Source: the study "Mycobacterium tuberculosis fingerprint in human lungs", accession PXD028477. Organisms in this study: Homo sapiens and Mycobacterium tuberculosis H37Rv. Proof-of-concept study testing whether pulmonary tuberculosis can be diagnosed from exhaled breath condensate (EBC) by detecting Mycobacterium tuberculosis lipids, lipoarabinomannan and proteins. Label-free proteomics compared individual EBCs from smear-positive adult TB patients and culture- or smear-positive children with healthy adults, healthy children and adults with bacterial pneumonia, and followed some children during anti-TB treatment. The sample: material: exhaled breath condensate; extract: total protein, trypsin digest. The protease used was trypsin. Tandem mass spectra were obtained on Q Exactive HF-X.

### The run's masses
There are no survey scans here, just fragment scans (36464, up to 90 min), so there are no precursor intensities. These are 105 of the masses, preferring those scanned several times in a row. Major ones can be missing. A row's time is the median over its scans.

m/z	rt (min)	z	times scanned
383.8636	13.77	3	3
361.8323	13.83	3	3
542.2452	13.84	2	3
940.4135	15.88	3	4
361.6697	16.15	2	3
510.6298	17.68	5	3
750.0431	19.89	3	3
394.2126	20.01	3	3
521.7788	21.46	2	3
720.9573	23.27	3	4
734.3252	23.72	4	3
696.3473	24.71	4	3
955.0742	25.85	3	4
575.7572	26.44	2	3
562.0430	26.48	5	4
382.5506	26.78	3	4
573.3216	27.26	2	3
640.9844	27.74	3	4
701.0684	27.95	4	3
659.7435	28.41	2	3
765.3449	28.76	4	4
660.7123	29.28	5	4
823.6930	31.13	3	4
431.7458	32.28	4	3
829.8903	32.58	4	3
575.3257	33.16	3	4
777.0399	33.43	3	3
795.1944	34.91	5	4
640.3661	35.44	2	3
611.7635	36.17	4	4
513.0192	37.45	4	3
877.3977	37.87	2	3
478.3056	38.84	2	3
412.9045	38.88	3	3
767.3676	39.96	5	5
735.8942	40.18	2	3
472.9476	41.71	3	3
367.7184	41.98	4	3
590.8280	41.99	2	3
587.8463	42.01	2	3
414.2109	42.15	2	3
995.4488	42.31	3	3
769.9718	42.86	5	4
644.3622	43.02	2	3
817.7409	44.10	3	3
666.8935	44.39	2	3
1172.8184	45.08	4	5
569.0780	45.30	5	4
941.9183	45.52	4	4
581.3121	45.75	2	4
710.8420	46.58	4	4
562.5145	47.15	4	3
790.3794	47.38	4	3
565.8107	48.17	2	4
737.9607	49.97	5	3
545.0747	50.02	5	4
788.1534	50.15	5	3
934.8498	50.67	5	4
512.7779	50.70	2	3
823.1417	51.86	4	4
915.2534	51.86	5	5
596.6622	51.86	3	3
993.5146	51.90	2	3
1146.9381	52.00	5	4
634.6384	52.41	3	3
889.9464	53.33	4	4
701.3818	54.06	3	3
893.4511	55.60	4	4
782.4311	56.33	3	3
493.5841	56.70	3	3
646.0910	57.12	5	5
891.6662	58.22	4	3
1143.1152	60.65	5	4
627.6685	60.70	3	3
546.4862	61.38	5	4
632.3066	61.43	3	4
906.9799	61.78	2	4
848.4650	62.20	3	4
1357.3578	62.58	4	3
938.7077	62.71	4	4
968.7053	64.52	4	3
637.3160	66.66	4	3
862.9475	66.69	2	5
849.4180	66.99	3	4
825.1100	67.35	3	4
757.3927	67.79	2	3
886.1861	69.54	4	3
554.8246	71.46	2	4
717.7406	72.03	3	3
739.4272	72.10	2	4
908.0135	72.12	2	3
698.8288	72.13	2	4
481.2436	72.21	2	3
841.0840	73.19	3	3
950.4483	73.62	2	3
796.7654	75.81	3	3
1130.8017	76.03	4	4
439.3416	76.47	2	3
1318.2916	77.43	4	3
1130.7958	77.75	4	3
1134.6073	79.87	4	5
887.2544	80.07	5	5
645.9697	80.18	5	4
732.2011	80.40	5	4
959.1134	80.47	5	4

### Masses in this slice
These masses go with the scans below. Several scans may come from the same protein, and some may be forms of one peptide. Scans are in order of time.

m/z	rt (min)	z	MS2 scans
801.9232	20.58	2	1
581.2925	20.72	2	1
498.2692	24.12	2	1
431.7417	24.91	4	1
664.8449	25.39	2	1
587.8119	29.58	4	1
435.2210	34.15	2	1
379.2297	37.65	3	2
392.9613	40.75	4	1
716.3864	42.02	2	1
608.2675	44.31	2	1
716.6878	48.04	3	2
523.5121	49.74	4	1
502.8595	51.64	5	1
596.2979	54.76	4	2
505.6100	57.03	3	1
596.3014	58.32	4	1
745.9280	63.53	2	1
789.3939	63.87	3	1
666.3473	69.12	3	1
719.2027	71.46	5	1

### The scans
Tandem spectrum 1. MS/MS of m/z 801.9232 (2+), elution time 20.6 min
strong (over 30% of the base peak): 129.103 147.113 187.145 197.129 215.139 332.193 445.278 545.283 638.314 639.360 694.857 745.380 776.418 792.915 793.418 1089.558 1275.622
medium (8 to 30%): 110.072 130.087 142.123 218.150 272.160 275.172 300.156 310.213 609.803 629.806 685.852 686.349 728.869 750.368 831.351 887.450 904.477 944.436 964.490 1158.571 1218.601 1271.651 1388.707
Fragment assignments:
  147.113 y1
  218.150 y2
  275.172 y3
  332.193 y4
  445.278 y5
  639.360 y6
  776.418 y7
  904.477 y8
  1089.558 y10
  545.283 y10(2+)
  1218.601 y11
  609.803 y11(2+)
  1275.622 y12
  638.314 y12(2+)
  1388.707 y13
  694.857 y13(2+)
  745.380 y14(2+)
  215.139 b2
  964.490 b9
  1158.571 b10
  1271.651 b11
  728.869 b14(2+)
  129.103 y1-H2O
  130.087 y1-NH3
  887.450 y8-NH3
  629.806 y12-NH3(2+)
  685.852 y13-H2O(2+)
  686.349 y13-NH3(2+)
  197.129 b2-H2O
  310.213 b3-H2O
  187.145 a2
  792.915 precursor-H2O(2+)
  272.160 internal TIG
  300.156 internal IGE
  110.072 imm H
  793.418 precursor-H2O(2+) iso1
Proposed peptide: LTIGEGQQHH(+57.02)LGGAK
Confidence in the match: 0.75
Source protein: Fibrinogen gamma chain (FGG, P02679), if the peptide is right

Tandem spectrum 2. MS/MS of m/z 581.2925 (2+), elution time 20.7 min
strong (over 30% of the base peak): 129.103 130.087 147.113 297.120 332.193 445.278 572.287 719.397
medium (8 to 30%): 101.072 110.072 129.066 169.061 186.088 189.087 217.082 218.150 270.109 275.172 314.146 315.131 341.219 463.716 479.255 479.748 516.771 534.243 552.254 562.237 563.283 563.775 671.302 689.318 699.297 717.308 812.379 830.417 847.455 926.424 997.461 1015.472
Fragment assignments:
  147.113 y1
  218.150 y2
  275.172 y3
  332.193 y4
  445.278 y5
  719.397 y7
  847.455 y8
  516.771 y10(2+)
  315.131 b3
  717.308 b6
  1015.472 b10
  129.103 y1-H2O
  130.087 y1-NH3
  479.748 y9-NH3(2+)
  169.061 b2-H2O
  297.120 b3-H2O
  562.237 b5-H2O
  699.297 b6-H2O
  812.379 b7-H2O
  926.424 b9-H2O
  463.716 b9-H2O(2+)
  997.461 b10-H2O
  572.287 precursor-H2O(2+)
  129.066 internal GA
  186.088 internal GQ
  314.146 internal GQQ
  101.072 imm Q
  110.072 imm H
Proposed peptide: EGQQHHLGGAK
Confidence in the match: 0.99
Source protein: Fibrinogen gamma chain (FGG, P02679)

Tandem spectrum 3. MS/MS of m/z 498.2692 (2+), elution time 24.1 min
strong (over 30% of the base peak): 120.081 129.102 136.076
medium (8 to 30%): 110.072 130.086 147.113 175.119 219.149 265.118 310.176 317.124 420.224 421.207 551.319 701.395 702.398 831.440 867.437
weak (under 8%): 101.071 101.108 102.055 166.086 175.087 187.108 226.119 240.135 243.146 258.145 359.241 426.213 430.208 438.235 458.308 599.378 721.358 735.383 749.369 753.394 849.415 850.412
Fragment assignments:
  147.113 y1
  310.176 y2
  438.235 y3
  551.319 y4
  753.394 y5
  867.437 y6
  243.146 b2
  129.102 y1-H2O
  130.086 y1-NH3
  420.224 y3-H2O
  421.207 y3-NH3
  850.412 y6-NH3
  226.119 b2-NH3
  101.108 a1
  430.208 internal NW(+15.99)I
  101.071 imm Q
  136.076 imm Y
Proposed peptide: KNW(+15.99)IQYK
Confidence in the match: 0.90
Source protein: Fibrinogen gamma chain (FGG, P02679)

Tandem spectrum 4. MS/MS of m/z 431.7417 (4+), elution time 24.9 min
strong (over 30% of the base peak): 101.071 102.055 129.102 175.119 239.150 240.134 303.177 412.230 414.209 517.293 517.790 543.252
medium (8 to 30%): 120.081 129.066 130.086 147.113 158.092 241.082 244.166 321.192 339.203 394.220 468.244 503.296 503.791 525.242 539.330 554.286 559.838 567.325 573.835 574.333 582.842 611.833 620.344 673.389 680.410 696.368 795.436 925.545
Fragment assignments:
  175.119 y1
  303.177 y3
  620.344 y11(2+)
  582.842 b10(2+)
  158.092 y1-NH3
  414.209 y4-H2O
  543.252 y5-NH3
  611.833 y11-NH3(2+)
  239.150 b2-H2O
  240.134 b2-NH3
  120.081 b2-H2O(2+)
  339.203 b3-NH3
  468.244 b4-NH3
  517.293 b9-H2O(2+)
  517.790 b9-NH3(2+)
  573.835 b10-H2O(2+)
  574.333 b10-NH3(2+)
  101.071 a1
  129.066 internal GA
  567.325 internal PLRAE
  680.410 internal PLRAEL
  102.055 imm E
Proposed peptide: QKVEPLRAELQEGAR
Confidence in the match: 0.90
Source protein: Apolipoprotein A-I (APOA1, P02647)

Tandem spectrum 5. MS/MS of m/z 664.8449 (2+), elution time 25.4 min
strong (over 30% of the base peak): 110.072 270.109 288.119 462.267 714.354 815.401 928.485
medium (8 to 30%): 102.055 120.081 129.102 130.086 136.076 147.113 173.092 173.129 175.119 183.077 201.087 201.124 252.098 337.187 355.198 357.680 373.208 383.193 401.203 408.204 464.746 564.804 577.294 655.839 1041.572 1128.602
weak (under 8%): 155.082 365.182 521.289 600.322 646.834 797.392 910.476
Fragment assignments:
  175.119 y1
  462.267 y4
  577.294 y5
  714.354 y6
  357.680 y6(2+)
  815.401 y7
  408.204 y7(2+)
  928.485 y8
  464.746 y8(2+)
  1041.572 y9
  521.289 y9(2+)
  1128.602 y10
  564.804 y10(2+)
  600.322 y11(2+)
  201.087 b2
  288.119 b3
  401.203 b4
  797.392 y7-H2O
  910.476 y8-H2O
  183.077 b2-H2O
  270.109 b3-H2O
  383.193 b4-H2O
  102.055 a1
  173.092 a2
  373.208 a4
  655.839 precursor-H2O(2+)
  173.129 internal SI-CO
  201.124 internal SI
  110.072 imm H
Proposed peptide: EASILTHDSSIR
Confidence in the match: 0.99
Source protein: Fibrinogen gamma chain (FGG, P02679)

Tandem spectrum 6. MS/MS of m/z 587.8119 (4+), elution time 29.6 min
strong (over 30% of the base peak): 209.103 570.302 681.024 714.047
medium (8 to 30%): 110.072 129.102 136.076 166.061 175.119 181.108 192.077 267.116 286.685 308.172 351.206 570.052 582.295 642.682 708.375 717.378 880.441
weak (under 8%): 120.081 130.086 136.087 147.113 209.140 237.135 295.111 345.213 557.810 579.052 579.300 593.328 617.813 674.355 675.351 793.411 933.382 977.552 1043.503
Fragment assignments:
  175.119 y1
  286.685 y4(2+)
  351.206 y5(2+)
  582.295 y9(2+)
  617.813 y10(2+)
  674.355 y11(2+)
  793.411 y13(2+)
  642.682 y16(3+)
  681.024 y17(3+)
  714.047 y18(3+)
  570.052 y19(4+)
  209.103 b2
  308.172 b3
  557.810 b10(2+)
  593.328 b11(2+)
  181.108 a2
  209.140 internal HV-CO
  237.135 internal HV
  110.072 imm H
  136.076 imm Y
  570.302 y19(4+) iso1
Proposed peptide: AHVDALRTHLAPYSDELRQR
Confidence in the match: 0.99
Source protein: Apolipoprotein A-I (APOA1, P02647)
Apparently also in the isolation window: MYYSAVDPTK [z=2] - y1 147.113, b2 295.111, y3 345.213, y7 717.378, y8 880.441, y9 1043.503

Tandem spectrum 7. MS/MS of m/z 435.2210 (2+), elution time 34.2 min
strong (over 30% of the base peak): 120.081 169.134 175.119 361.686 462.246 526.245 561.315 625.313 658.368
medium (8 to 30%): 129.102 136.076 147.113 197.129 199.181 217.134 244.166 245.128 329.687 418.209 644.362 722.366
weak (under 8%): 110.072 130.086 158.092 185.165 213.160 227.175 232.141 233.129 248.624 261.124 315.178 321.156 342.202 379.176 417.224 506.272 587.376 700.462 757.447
Fragment assignments:
  175.119 y1
  232.141 y2
  379.176 y3
  526.245 y4
  625.313 y5
  722.366 y6
  361.686 y6(2+)
  245.128 b2
  158.092 y1-NH3
  315.178 y3-CH4SO
  462.246 y4-CH4SO
  561.315 y5-CH4SO
  658.368 y6-CH4SO
  329.687 y6-CH4SO(2+)
  217.134 a2
  169.134 internal PV-CO
  197.129 internal PV
  120.081 imm F
Proposed peptide: FPVFM(+15.99)GR
Confidence in the match: 0.99
Source protein: Plasma protease C1 inhibitor (SERPING1, P05155)

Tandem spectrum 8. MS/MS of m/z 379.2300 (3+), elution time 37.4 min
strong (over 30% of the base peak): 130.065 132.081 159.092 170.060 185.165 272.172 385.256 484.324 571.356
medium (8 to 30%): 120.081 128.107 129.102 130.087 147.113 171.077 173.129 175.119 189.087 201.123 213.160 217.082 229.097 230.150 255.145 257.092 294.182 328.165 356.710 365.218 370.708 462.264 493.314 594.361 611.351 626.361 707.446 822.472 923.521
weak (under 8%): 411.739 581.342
Fragment assignments:
  147.113 y1
  594.361 y5
  707.446 y6
  822.472 y7
  411.739 y7(2+)
  923.521 y8
  462.264 y8(2+)
  213.160 b2
  129.102 y1-H2O
  130.087 y1-NH3
  185.165 a2
Proposed peptide: LVTDLT(-18.01)KVHK
Confidence in the match: 0.25

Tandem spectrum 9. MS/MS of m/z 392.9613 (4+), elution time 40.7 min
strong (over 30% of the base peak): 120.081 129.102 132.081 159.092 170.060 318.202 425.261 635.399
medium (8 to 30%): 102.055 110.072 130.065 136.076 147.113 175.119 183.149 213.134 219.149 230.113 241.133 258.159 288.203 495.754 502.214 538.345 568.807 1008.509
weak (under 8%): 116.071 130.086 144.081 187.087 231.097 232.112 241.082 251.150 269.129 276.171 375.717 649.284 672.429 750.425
Fragment assignments:
  175.119 y1
  288.203 y2
  425.261 y3
  213.134 y3(2+)
  538.345 y4
  635.399 y5
  318.202 y5(2+)
  750.425 y6
  375.717 y6(2+)
  1008.509 y8
  568.807 y9(2+)
  495.754 y8-H2O(2+)
  258.159 a2
  251.150 internal IH
  276.171 internal FK
  502.214 internal KEED
  102.055 imm E
  110.072 imm H
  120.081 imm F
  159.092 imm W
Proposed peptide: WVFKEEDPIHLR
Confidence in the match: 0.99
Source protein: Low affinity immunoglobulin gamma Fc region receptor III-B (FCGR3B, O75015) (or a close relative)

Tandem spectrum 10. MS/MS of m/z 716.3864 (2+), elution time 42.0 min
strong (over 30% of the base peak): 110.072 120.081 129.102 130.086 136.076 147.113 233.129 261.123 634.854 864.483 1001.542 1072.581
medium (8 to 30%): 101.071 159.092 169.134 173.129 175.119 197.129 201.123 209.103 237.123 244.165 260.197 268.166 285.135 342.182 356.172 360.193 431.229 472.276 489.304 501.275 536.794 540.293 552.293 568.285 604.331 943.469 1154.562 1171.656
Fragment assignments:
  147.113 y1
  260.197 y2
  489.304 y4
  604.331 y5
  864.483 y7
  1001.542 y8
  501.275 y8(2+)
  1072.581 y9
  536.794 y9(2+)
  1171.656 y10
  634.854 y11(2+)
  261.123 b2
  360.193 b3
  431.229 b4
  568.285 b5
  943.469 b8
  129.102 y1-H2O
  130.086 y1-NH3
  472.276 y4-NH3
  342.182 b3-H2O
  1154.562 b10-H2O
  233.129 a2
  540.293 a5
  169.134 internal PV-CO
  197.129 internal PV
  209.103 internal AH
  268.166 internal PVA
  285.135 internal HF
  356.172 internal AHF
  552.293 internal PVAHF
  101.071 imm Q
  110.072 imm H
  120.081 imm F
  136.076 imm Y
Proposed peptide: YPVAHFIDQTLK
Confidence in the match: 0.99
Source protein: Plasma protease C1 inhibitor (SERPING1, P05155)

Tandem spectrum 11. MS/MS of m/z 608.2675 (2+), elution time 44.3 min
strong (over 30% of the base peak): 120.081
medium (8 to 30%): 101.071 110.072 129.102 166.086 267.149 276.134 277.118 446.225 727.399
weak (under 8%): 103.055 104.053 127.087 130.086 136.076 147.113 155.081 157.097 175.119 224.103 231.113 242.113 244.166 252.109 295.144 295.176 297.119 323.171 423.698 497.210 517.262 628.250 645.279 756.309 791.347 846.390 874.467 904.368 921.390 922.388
Fragment assignments:
  166.086 y1
  921.390 y8
  295.144 b2
  791.347 b7
  922.388 b8
  276.134 y2-H2O
  277.118 y2-NH3
  267.149 a2
  252.109 internal HN
  101.071 imm Q
  104.053 imm M
  110.072 imm H
  120.081 imm F
Proposed peptide: FFTSHNGMQF
Confidence in the match: 0.75
Source protein: Fibrinogen gamma chain (FGG, P02679), if the peptide is right

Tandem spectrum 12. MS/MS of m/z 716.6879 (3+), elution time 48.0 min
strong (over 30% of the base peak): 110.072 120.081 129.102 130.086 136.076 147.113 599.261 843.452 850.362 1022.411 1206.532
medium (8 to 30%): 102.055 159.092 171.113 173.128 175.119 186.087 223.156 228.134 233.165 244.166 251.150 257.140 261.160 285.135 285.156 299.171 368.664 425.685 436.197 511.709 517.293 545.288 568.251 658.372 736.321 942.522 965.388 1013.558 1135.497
Fragment assignments:
  175.119 y1
  436.197 y3
  599.261 y4
  736.321 y5
  368.664 y5(2+)
  850.362 y7
  425.685 y7(2+)
  965.388 y8
  1022.411 y9
  511.709 y9(2+)
  1135.497 y10
  568.251 y10(2+)
  1206.532 y11
  261.160 b2
  545.288 b4
  658.372 b5
  843.452 b7
  942.522 b8
  1013.558 b9
  233.165 a2
  517.293 a4
  171.113 internal AV
  186.087 internal NA
  223.156 internal HL-CO
  228.134 internal LN
  251.150 internal HL
  257.140 internal FH-CO
  285.135 internal FH
  285.156 internal NAV
  299.171 internal LNA
  110.072 imm H
  120.081 imm F
  136.076 imm Y
Proposed peptide: IFFHLNAVALGDGGHYTC(+57.02)R
Confidence in the match: 0.99
Source protein: Alpha-1B-glycoprotein (A1BG, P04217)

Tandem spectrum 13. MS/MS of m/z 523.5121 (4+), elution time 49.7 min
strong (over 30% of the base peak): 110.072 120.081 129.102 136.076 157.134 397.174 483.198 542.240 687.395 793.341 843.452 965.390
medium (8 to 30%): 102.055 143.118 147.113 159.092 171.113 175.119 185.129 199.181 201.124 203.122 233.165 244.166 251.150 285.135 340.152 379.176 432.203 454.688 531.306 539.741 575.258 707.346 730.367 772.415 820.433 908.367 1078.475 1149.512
Compared with scan 12, this peptide measures about 57.02 Da lighter. Shared peaks include scan 12's b7 and y1. Moved by the same mass, divided by the ion's charge: that scan's y3 to 379.176, y4 to 542.240, y5(2+) to 340.152, y7 to 793.341, y7(2+) to 397.174.
Fragment assignments:
  175.119 y1
  379.176 y3
  542.240 y4
  340.152 y5(2+)
  793.341 y7
  397.174 y7(2+)
  908.367 y8
  454.688 y8(2+)
  965.390 y9
  483.198 y9(2+)
  1078.475 y10
  539.741 y10(2+)
  1149.512 y11
  575.258 y11(2+)
  772.415 b6
  843.452 b7
  233.165 a2
  143.118 internal AV-CO
  157.134 internal AL-CO
  171.113 internal AV
  185.129 internal AL
  251.150 internal HL
  285.135 internal FH
  432.203 internal FFH
  110.072 imm H
  120.081 imm F
  136.076 imm Y
Proposed peptide: IFFHLNAVALGDGGHYTCR
Confidence in the match: 0.99
Source protein: Alpha-1B-glycoprotein (A1BG, P04217)

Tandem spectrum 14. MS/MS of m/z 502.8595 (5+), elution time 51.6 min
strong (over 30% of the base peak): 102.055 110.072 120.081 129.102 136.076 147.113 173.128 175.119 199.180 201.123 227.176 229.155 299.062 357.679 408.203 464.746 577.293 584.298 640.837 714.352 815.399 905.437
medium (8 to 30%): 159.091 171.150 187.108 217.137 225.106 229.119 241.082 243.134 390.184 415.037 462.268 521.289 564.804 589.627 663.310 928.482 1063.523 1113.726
Relative to scan 5, the neutral mass is about 1181.59 Da heavier. Recurring here: scan 5's y6, y6(2+), y7, y7(2+), y8, y8(2+), y9(2+) and y10(2+).
Fragment assignments:
  175.119 y1
  462.268 y4
  577.293 y5
  714.352 y6
  357.679 y6(2+)
  815.399 y7
  408.203 y7(2+)
  928.482 y8
  464.746 y8(2+)
  521.289 y9(2+)
  564.804 y10(2+)
  589.627 y15(3+)
  102.055 imm E
  110.072 imm H
  136.076 imm Y
Proposed peptide: KMLEEIM(+15.99)KYEASILTHDSSIR
Confidence in the match: 0.60
Runners-up: KM(+15.99)LEEIMKYEASILTHDSSIR (0.30)
Source protein: Fibrinogen gamma chain (FGG, P02679)

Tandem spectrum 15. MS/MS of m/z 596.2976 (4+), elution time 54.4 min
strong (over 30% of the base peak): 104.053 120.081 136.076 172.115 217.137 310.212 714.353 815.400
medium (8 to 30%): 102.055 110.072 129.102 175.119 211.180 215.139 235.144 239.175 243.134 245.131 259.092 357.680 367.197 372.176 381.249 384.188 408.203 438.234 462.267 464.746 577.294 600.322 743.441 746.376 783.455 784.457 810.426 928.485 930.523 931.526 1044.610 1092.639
Relative to scan 5, this peptide measures about 1053.49 Da heavier. Recurring here: that scan's y5, y6, y6(2+), y7, y7(2+), y8, y8(2+) and y11(2+).
Fragment assignments:
  175.119 y1
  462.267 y4
  577.294 y5
  714.353 y6
  357.680 y6(2+)
  815.400 y7
  408.203 y7(2+)
  928.485 y8
  464.746 y8(2+)
  600.322 y11(2+)
  746.376 y13(2+)
  810.426 y14(2+)
  245.131 b2
  217.137 a2
  215.139 internal LT
  243.134 internal LE
  259.092 internal EE
  372.176 internal LEE
  102.055 imm E
  104.053 imm M
  110.072 imm H
  136.076 imm Y
Proposed peptide: MLEEIM(+15.99)KYEASILTHDSSIR
Confidence in the match: 0.95
Source protein: Fibrinogen gamma chain (FGG, P02679)

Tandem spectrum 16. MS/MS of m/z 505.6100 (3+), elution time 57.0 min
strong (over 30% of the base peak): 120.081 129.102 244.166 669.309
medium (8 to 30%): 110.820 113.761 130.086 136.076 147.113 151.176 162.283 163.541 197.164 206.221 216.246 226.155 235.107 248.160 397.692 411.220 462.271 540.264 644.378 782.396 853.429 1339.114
Fragment assignments:
  147.113 y1
  248.160 y2
  411.220 y3
  540.264 y4
  669.309 y5
  782.396 y6
  853.429 y7
  462.271 b4
  129.102 y1-H2O
  130.086 y1-NH3
  644.378 b6-H2O
  235.107 internal SF
  120.081 imm F
  136.076 imm Y
Proposed peptide: KVSFLSALEEYTK
Confidence in the match: 0.99
Source protein: Apolipoprotein A-I (APOA1, P02647)

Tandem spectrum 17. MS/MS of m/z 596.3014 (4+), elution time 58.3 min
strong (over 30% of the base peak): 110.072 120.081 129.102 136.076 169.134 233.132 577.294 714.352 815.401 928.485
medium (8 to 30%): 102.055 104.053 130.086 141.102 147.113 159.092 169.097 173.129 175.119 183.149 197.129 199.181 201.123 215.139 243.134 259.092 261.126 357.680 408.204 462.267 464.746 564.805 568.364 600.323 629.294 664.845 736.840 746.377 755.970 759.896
Same precursor as scan 15, but 4 min later. A modification may sit on another residue here, which would move the fragments between the two sites. Recurring here: scan 15's y6, y6(2+), y7, y7(2+), y8, y8(2+), y11(2+) and y13(2+).
Fragment assignments:
  175.119 y1
  462.267 y4
  577.294 y5
  714.352 y6
  357.680 y6(2+)
  815.401 y7
  408.204 y7(2+)
  928.485 y8
  464.746 y8(2+)
  564.805 y10(2+)
  600.323 y11(2+)
  664.845 y12(2+)
  746.377 y13(2+)
  261.126 b2
  197.129 b2-CH4SO
  233.132 a2
  173.129 internal SI-CO
  201.123 internal SI
  215.139 internal LT
  243.134 internal LE
  259.092 internal EE
  102.055 imm E
  104.053 imm M
  110.072 imm H
  136.076 imm Y
Proposed peptide: M(+15.99)LEEIMKYEASILTHDSSIR
Confidence in the match: 0.85
Source protein: Fibrinogen gamma chain (FGG, P02679)

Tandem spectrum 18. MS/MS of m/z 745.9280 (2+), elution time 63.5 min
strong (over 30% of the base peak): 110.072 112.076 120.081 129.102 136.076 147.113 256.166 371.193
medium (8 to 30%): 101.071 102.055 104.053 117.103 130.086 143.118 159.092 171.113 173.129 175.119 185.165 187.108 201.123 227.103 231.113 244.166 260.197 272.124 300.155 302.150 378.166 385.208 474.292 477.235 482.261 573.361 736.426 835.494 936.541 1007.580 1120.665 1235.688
Fragment assignments:
  147.113 y1
  260.197 y2
  474.292 y4
  573.361 y5
  736.426 y6
  835.494 y7
  936.541 y8
  1007.580 y9
  1120.665 y10
  1235.688 y11
  256.166 b2
  371.193 b3
  129.102 y1-H2O
  130.086 y1-NH3
  300.155 internal DLA
  378.166 internal YVD
  385.208 internal K(+27.99)DL
  477.235 internal VYVD
  136.076 imm Y
Proposed peptide: VK(+27.99)DLATVYVDVLK
Confidence in the match: 0.65
Runners-up: (+27.99)-VKDLATVYVDVLK (0.25)
Source protein: Apolipoprotein A-I (APOA1, P02647)

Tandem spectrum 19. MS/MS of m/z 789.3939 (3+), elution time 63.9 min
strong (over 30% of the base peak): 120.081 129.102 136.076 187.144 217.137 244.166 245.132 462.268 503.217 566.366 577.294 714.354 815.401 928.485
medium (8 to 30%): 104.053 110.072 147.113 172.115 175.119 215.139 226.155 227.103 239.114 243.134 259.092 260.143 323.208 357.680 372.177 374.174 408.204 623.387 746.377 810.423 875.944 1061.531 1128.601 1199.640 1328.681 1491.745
Relative to scan 15, this peptide measures about 16.00 Da lighter. Shared peaks include scan 15's y5, y6, y6(2+), y7, y7(2+), y8, y13(2+) and y14(2+).
Fragment assignments:
  175.119 y1
  462.268 y4
  577.294 y5
  714.354 y6
  357.680 y6(2+)
  815.401 y7
  408.204 y7(2+)
  928.485 y8
  1128.601 y10
  1199.640 y11
  1328.681 y12
  1491.745 y13
  746.377 y13(2+)
  810.423 y14(2+)
  875.944 y15(2+)
  1061.531 y18(2+)
  245.132 b2
  374.174 b3
  503.217 b4
  217.137 a2
  187.144 internal LT-CO
  215.139 internal LT
  239.114 internal TH
  243.134 internal LE
  259.092 internal EE
  260.143 internal MK
  372.177 internal LEE
  104.053 imm M
  110.072 imm H
  136.076 imm Y
Proposed peptide: MLEEIMKYEASILTHDSSIR
Confidence in the match: 0.99
Source protein: Fibrinogen gamma chain (FGG, P02679)

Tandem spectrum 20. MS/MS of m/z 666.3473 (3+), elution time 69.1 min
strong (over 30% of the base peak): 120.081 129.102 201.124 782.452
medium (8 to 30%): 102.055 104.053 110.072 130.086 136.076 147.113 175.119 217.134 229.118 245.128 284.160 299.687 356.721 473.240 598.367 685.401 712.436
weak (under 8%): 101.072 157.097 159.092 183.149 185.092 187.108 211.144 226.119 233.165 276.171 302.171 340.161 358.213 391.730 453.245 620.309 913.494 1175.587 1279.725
Fragment assignments:
  175.119 y1
  598.367 y5
  299.687 y5(2+)
  685.401 y6
  782.452 y7
  391.730 y7(2+)
  913.494 y8
  1175.587 y10
  302.171 b3
  284.160 b3-H2O
  157.097 internal PS-CO
  185.092 internal PS
  201.124 internal SI
  217.134 internal PF-CO
  226.119 internal PQ
  229.118 internal LD
  245.128 internal PF
  358.213 internal PFL
  473.240 internal PFLD
  620.309 internal PFLDF
  101.072 imm Q
  104.053 imm M
  120.081 imm F
  136.076 imm Y
Proposed peptide: TSIYPFLDFMPSPQVVR
Confidence in the match: 0.90
Source protein: Biotinidase (BTD, P43251)

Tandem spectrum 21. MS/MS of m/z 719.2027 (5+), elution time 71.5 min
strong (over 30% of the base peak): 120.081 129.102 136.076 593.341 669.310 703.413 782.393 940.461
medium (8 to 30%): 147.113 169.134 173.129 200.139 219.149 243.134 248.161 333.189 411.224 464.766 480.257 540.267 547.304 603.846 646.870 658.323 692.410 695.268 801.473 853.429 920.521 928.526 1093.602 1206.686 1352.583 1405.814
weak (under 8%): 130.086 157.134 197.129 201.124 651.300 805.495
Compared with scan 16, the neutral mass is about 2077.17 Da heavier. Shared peaks include scan 16's y1, y2, y3, y4, y5, y6 and y7.
Fragment assignments:
  147.113 y1
  248.161 y2
  411.224 y3
  540.267 y4
  669.310 y5
  782.393 y6
  853.429 y7
  940.461 y8
  200.139 b2
  646.870 b12(2+)
  1405.814 b13
  703.413 b13(2+)
  801.473 b15(2+)
  129.102 y1-H2O
  130.086 y1-NH3
  651.300 y5-H2O
  169.134 internal PV-CO
  173.129 internal LS-CO
  197.129 internal PV
  201.124 internal LS
  243.134 internal LE
  120.081 imm F
  136.076 imm Y
Proposed peptide: AKPALEDLRQGLLPVLESFKVSFLSALEEYTK
Confidence in the match: 0.90
Source protein: Apolipoprotein A-I (APOA1, P02647)
Apparently also in the isolation window: ILGDMQPGDYFDLVLFGTR [z=3] - y3 333.189, y4 480.257, y5 593.341, b6 658.323, y6 692.410, y7 805.495, y8 920.521, b12 1352.583

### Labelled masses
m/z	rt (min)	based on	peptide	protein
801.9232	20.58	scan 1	LTIGEGQQHH(+57.02)LGGAK (uncertain)	FGG, if the peptide is right
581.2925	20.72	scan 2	EGQQHHLGGAK	FGG
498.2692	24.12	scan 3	KNW(+15.99)IQYK	FGG
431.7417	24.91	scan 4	QKVEPLRAELQEGAR	APOA1
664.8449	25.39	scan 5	EASILTHDSSIR	FGG
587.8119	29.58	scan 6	AHVDALRTHLAPYSDELRQR	APOA1
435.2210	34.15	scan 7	FPVFM(+15.99)GR	SERPING1
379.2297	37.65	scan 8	LVTDLT(-18.01)KVHK (only a guess)	-
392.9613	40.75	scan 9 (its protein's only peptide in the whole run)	WVFKEEDPIHLR	FCGR3B (or a close relative) (rests on one peptide)
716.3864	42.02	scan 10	YPVAHFIDQTLK	SERPING1
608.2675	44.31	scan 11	FFTSHNGMQF (uncertain)	FGG, if the peptide is right
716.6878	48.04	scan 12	IFFHLNAVALGDGGHYTC(+57.02)R	A1BG
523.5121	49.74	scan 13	IFFHLNAVALGDGGHYTCR	A1BG
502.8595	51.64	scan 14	KMLEEIM(+15.99)KYEASILTHDSSIR (site uncertain)	FGG
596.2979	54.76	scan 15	MLEEIM(+15.99)KYEASILTHDSSIR	FGG
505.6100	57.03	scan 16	KVSFLSALEEYTK	APOA1
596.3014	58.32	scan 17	M(+15.99)LEEIMKYEASILTHDSSIR	FGG
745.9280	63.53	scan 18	VK(+27.99)DLATVYVDVLK (site uncertain)	APOA1
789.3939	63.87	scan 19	MLEEIMKYEASILTHDSSIR	FGG
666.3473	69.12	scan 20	TSIYPFLDFMPSPQVVR	BTD
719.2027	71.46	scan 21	AKPALEDLRQGLLPVLESFKVSFLSALEEYTK	APOA1

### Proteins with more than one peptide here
- Scans 2, 3, 5, 14, 15, 17 and 19: 5 peptides of Fibrinogen gamma chain (FGG, P02679). These scans cover residues 114-134, 232-238 and 422-432 of its 453 residues. Scans 1 and 11 may belong here too.
- Scans 4, 6, 16, 18 and 21: 5 peptides of Apolipoprotein A-I (APOA1, P02647). These scans cover residues 35-47, 141-155, 178-197 and 231-262 of its 267 residues.
- Scans 7 and 10: 2 peptides of Plasma protease C1 inhibitor (SERPING1, P05155). These scans cover residues 330-341 and 488-494 of its 500 residues.